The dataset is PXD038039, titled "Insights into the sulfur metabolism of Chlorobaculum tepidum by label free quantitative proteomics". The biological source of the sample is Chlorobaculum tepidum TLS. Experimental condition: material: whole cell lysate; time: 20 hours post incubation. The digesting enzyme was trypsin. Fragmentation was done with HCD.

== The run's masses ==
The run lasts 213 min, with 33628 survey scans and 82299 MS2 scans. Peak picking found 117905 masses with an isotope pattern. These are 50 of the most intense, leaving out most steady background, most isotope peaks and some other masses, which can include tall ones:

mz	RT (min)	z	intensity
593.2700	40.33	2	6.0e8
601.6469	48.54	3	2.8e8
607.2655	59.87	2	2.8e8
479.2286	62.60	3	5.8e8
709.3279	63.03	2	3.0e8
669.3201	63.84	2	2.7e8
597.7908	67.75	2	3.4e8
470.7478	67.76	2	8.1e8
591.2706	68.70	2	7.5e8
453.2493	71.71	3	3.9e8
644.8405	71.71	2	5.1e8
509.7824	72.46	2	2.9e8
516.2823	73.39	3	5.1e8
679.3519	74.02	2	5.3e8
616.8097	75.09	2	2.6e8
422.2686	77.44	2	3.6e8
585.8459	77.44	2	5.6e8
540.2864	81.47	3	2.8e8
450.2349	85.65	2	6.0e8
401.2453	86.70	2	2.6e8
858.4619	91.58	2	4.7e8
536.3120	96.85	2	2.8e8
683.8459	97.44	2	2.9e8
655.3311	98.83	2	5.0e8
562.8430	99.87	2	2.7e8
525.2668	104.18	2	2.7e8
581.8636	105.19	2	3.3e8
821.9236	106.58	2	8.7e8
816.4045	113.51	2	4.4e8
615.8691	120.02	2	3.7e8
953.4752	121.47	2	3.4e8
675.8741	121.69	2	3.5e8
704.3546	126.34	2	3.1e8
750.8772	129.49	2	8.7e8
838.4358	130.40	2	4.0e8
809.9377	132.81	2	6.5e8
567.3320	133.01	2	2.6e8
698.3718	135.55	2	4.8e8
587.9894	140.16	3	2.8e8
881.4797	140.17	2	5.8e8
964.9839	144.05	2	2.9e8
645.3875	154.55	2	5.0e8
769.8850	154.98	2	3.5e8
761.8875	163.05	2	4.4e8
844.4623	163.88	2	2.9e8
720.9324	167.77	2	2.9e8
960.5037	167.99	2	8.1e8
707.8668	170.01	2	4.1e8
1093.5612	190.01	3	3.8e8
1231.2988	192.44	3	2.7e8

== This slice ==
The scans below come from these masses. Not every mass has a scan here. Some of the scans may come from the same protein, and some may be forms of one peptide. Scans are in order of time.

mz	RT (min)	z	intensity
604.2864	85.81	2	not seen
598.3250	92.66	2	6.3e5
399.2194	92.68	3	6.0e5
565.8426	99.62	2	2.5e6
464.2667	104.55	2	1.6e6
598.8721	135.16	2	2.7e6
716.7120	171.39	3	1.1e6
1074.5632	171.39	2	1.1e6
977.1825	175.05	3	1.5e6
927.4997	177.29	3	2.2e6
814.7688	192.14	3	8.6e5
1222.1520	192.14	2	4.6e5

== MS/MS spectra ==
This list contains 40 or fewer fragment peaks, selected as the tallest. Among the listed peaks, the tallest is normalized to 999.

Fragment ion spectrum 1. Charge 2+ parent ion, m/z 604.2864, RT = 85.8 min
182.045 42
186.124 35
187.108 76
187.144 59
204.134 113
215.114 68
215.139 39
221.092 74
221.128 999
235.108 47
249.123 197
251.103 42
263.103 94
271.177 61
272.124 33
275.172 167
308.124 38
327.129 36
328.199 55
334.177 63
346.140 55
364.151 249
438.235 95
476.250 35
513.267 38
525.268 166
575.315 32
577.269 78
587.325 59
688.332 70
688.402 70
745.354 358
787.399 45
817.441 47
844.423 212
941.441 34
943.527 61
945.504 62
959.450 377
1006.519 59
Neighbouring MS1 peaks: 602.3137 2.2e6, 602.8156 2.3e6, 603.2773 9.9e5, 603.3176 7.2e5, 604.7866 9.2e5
Peak identities: a2 (221.128), y9 (959.450), y7 (745.354), b3 (364.151), y8 (844.423), b2 (249.123), y3 (275.172), y5 (525.268), y2 (204.134), y4 (438.235), int. FD (263.103), y2-NH3 (187.108), int. GY (221.092), y6 (688.332), b3-H2O (346.140), int. YA (235.108), int. YS (251.103), int. GYS (308.124), y2-H2O (186.124), y9-H2O (941.441), int. DVG (272.124)
Plausible peptides: {"TFDVGYSYAGK": "secure, 99%"}

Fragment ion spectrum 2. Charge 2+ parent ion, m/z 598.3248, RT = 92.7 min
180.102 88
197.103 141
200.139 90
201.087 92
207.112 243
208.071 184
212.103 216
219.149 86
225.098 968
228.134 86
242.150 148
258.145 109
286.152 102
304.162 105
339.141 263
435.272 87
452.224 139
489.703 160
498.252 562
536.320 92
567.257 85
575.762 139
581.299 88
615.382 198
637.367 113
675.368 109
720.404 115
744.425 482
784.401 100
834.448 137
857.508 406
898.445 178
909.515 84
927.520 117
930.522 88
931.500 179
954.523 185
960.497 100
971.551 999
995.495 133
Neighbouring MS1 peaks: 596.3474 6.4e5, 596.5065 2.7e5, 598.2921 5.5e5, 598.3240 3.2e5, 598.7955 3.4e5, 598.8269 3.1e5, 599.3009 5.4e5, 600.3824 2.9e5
Peak identities: y8 (971.551), b2 (225.098), y6 (744.425), y7 (857.508), b3 (339.141), y5 (615.382), y8-NH3 (954.523), a2 (197.103), b4 (452.224), int. NI-CO (200.139), int. NI (228.134)
Plausible peptides: {"SHNIELVIDR": "probable, 90%"}

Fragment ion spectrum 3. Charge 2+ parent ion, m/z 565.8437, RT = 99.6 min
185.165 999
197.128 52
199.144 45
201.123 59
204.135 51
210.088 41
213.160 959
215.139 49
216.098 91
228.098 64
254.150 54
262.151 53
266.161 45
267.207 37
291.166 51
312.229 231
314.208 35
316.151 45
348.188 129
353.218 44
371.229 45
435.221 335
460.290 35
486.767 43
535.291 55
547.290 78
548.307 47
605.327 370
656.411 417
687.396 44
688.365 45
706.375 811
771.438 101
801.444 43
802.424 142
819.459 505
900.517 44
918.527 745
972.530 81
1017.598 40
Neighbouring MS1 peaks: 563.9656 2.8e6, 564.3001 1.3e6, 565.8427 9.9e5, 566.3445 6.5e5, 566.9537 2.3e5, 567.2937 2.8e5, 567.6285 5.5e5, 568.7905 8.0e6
Peak identities: a2 (185.165), b2 (213.160), y8 (706.375), y10 (918.527), y9 (819.459), y7 (605.327), y5 (435.221), b3 (312.229), y4 (348.188), int. IS (201.123), int. IT-H2O (197.128), y2 (204.135), y3 (291.166), int. IT (215.139), y6 (548.307), int. VV (199.144), y8-H2O (688.365), int. VITG (371.229), y10-H2O (900.517), y9-H2O (801.444), y11 (1017.598), int. VIT (314.208)
Plausible peptides: {"LVVITGISGSGK": "secure, 99%"}

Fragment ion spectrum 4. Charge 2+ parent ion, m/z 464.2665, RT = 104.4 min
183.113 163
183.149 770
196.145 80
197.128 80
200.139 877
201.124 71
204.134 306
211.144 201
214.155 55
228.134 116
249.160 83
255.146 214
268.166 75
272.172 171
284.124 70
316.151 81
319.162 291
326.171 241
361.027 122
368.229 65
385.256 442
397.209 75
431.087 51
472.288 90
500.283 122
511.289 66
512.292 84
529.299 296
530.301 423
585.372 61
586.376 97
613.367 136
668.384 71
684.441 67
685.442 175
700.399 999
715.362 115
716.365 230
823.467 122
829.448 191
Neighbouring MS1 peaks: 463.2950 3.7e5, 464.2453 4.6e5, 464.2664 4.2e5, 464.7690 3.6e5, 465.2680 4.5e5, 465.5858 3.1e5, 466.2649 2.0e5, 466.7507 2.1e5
Peak identities: y6 (700.399), a2 (200.139), y3 (385.256), int. DIP (326.171), y2-NH3 (255.146), y2 (272.172), y5 (613.367), y4 (500.283), b2 (228.134), int. SLD (316.151), y3-NH3 (368.229)
Plausible peptides: {"NISLDIPR": "secure, 99%"}

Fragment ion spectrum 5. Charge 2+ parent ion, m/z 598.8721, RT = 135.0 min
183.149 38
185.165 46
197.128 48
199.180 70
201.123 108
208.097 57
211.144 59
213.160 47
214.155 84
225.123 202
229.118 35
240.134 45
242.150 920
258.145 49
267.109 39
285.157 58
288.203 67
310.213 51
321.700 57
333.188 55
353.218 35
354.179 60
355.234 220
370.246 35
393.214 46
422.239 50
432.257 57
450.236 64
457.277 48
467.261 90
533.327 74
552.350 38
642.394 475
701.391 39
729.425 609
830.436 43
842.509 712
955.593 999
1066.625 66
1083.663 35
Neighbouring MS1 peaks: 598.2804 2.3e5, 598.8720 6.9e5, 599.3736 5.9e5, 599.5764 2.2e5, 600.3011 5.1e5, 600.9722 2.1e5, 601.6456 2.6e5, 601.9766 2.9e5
Peak identities: y9 (955.593), b2 (242.150), y8 (842.509), y7 (729.425), y6 (642.394), b3 (355.234), b2-NH3 (225.123), int. LS (201.123), a2 (214.155), y10-H2O++ (533.327), y10-NH3 (1066.625), int. PL (211.144), y6++ (321.700), y4 (432.257), y3 (333.188), int. PLV (310.213), int. VTG (258.145), int. LV (213.160), int. LV-CO (185.165), int. VTG-H2O (240.134), int. PL-CO (183.149)
Plausible peptides: {"LQILSPLVTGR": "secure, 99%"}

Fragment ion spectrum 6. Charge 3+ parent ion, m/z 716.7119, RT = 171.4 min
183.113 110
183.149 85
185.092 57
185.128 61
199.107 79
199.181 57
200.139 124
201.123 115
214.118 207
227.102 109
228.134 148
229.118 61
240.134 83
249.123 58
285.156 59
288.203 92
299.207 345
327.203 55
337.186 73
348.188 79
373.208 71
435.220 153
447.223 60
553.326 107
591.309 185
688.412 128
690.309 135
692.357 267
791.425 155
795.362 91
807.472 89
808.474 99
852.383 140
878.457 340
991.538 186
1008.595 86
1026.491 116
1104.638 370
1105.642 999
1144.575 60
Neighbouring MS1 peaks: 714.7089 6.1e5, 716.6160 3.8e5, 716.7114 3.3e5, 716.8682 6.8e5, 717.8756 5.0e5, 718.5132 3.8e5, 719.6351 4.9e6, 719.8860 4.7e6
Peak identities: y10 (878.457), y8 (692.357), y11 (991.538), y7 (591.309), y9 (791.425), y5 (435.220), b2 (228.134), b6 (690.309), a2 (200.139), b10-H2O (1026.491), y4 (348.188)
Plausible peptides: {"QVDAEFPLGSLISVTGVSGSGK": "probable, 90%"}
Likely co-fragmented peptide: VGGIPSLSFLIATR [z=2] - b3 (214.118), b4 (327.203), y7 (807.472), y10 (1104.638)

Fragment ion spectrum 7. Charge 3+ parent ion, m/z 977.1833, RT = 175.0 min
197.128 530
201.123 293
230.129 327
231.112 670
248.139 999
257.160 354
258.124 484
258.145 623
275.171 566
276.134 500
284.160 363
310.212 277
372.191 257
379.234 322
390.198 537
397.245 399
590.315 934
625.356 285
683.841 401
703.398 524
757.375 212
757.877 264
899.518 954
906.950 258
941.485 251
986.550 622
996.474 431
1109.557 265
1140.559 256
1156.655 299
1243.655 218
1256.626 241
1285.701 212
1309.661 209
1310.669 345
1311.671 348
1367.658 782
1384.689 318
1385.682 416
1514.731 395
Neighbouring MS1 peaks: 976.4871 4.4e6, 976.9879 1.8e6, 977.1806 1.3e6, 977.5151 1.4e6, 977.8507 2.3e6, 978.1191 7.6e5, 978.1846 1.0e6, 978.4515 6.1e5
Peak identities: a2 (248.139), y8 (899.518), y5 (590.315), b12-NH3 (1367.658), y2-NH3 (258.145), y9 (986.550), y2 (275.171), y3 (390.198), int. PV (197.128), y6 (703.398), b2 (276.134), b2-H2O (258.124), b12 isotope (1385.682), b12-H2O++ (683.841), int. LSPV (397.245), b13-NH3 (1514.731), int. SPV (284.160), y2-H2O (257.160), b12 (1384.689), y11 (1156.655), int. LS (201.123), int. PVISID (625.356), int. PVI (310.212), b13-H2O++ isotope (757.877), b16-H2O++ (906.950), b3-NH3 (372.191), b8-NH3 (941.485), y12 (1285.701), b13-H2O++ (757.375)
Plausible peptides: {"QFIGNIERPDVDFIEGLSPVISIDQK": "probable, 90%"}

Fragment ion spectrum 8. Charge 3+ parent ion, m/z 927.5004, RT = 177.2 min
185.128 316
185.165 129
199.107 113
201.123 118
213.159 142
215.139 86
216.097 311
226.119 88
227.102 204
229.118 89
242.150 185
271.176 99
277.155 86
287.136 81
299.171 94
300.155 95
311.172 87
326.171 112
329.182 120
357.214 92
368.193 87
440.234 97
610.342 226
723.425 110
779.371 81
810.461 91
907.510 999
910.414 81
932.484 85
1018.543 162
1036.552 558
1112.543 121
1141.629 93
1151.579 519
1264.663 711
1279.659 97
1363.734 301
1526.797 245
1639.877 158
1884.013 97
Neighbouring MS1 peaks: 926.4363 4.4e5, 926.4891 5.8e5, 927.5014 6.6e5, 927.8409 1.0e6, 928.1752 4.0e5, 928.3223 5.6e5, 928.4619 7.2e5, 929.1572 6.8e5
Peak identities: y8 (907.510), y11 (1264.663), y9 (1036.552), y10 (1151.579), b2 (185.128), int. SQ (216.097), y12 (1363.734), y13 (1526.797), y5 (610.342), int. EP (227.102), int. QL (242.150), y9-H2O (1018.543), y14 (1639.877), int. VL (213.159), int. VL-CO (185.165), int. SQL (329.182), int. LS (201.123), int. EP-CO (199.107), y6 (723.425), y3 (440.234), int. QLG (299.171), b12 (1141.629), int. LSGV (357.214), y7 (810.461), int. LD (229.118), int. SQL-H2O (311.172), int. LY (277.155), int. ASQ (287.136)
Plausible peptides: {"LASQLGSQLSGVLYVLDEPSIGLHQR": "probable, 90%"}

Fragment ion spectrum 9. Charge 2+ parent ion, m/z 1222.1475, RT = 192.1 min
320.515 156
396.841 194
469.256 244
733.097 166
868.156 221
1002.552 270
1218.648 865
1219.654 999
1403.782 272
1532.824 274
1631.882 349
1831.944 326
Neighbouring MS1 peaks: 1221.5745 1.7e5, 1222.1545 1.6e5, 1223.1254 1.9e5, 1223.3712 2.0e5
Peak identities: no ion series assigned
Plausible peptides: none found

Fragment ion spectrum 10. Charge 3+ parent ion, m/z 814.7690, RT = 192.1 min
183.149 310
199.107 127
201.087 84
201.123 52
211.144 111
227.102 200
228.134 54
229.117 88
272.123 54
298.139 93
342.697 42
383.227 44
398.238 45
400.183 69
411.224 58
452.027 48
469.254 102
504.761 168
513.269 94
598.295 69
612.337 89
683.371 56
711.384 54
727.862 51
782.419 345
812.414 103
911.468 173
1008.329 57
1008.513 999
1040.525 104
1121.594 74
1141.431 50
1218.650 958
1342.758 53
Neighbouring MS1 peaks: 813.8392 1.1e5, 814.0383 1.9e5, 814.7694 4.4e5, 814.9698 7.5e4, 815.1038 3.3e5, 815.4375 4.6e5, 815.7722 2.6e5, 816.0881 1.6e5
Peak identities: y8 (1008.513), y10 (1218.650), y6 (782.419), int. LP-CO (183.149), int. PE (227.102), y8++ (504.761), int. PE-CO (199.107), int. LP (211.144), b10 (1040.525), b8 (812.414), y3 (469.254), int. PEA (298.139), b6 (612.337), int. EV (229.117), int. AE (201.087), y9 (1121.594), y4 (598.295), int. DGLN (400.183), int. EALP (411.224), b7 (683.371), int. LN (228.134), y5 (711.384), b3 (272.123), int. EV-CO (201.123), int. GLNI (398.238)
Plausible peptides: {"VDGLNIAEVEALPLPEALEFFR": "secure, 99%"}

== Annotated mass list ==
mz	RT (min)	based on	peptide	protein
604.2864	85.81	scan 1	TFDVGYSYAGK	uvrA1
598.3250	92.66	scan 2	SHNIELVIDR	uvrA1
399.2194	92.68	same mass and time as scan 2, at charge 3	SHNIELVIDR	uvrA1
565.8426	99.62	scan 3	LVVITGISGSGK	uvrA1
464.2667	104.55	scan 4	NISLDIPR	uvrA1
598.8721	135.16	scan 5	LQILSPLVTGR	uvrA1
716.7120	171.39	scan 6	QVDAEFPLGSLISVTGVSGSGK	uvrA1
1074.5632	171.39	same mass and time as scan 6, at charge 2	QVDAEFPLGSLISVTGVSGSGK	uvrA1
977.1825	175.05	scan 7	QFIGNIERPDVDFIEGLSPVISIDQK	uvrA1
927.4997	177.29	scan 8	LASQLGSQLSGVLYVLDEPSIGLHQR	uvrA1
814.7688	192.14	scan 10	VDGLNIAEVEALPLPEALEFFR	uvrA1
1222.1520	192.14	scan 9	unlabelled	-

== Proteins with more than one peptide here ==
- Scans 1, 2, 3, 4, 5, 6, 7, 8 and 10: 9 peptides of UvrABC system protein A (uvrA1, Q8KBU3). These scans cover residues 18-25, 28-39, 65-90, 150-160, 199-208, 359-369, 426-447, 502-527 and 628-649 of its 950 residues.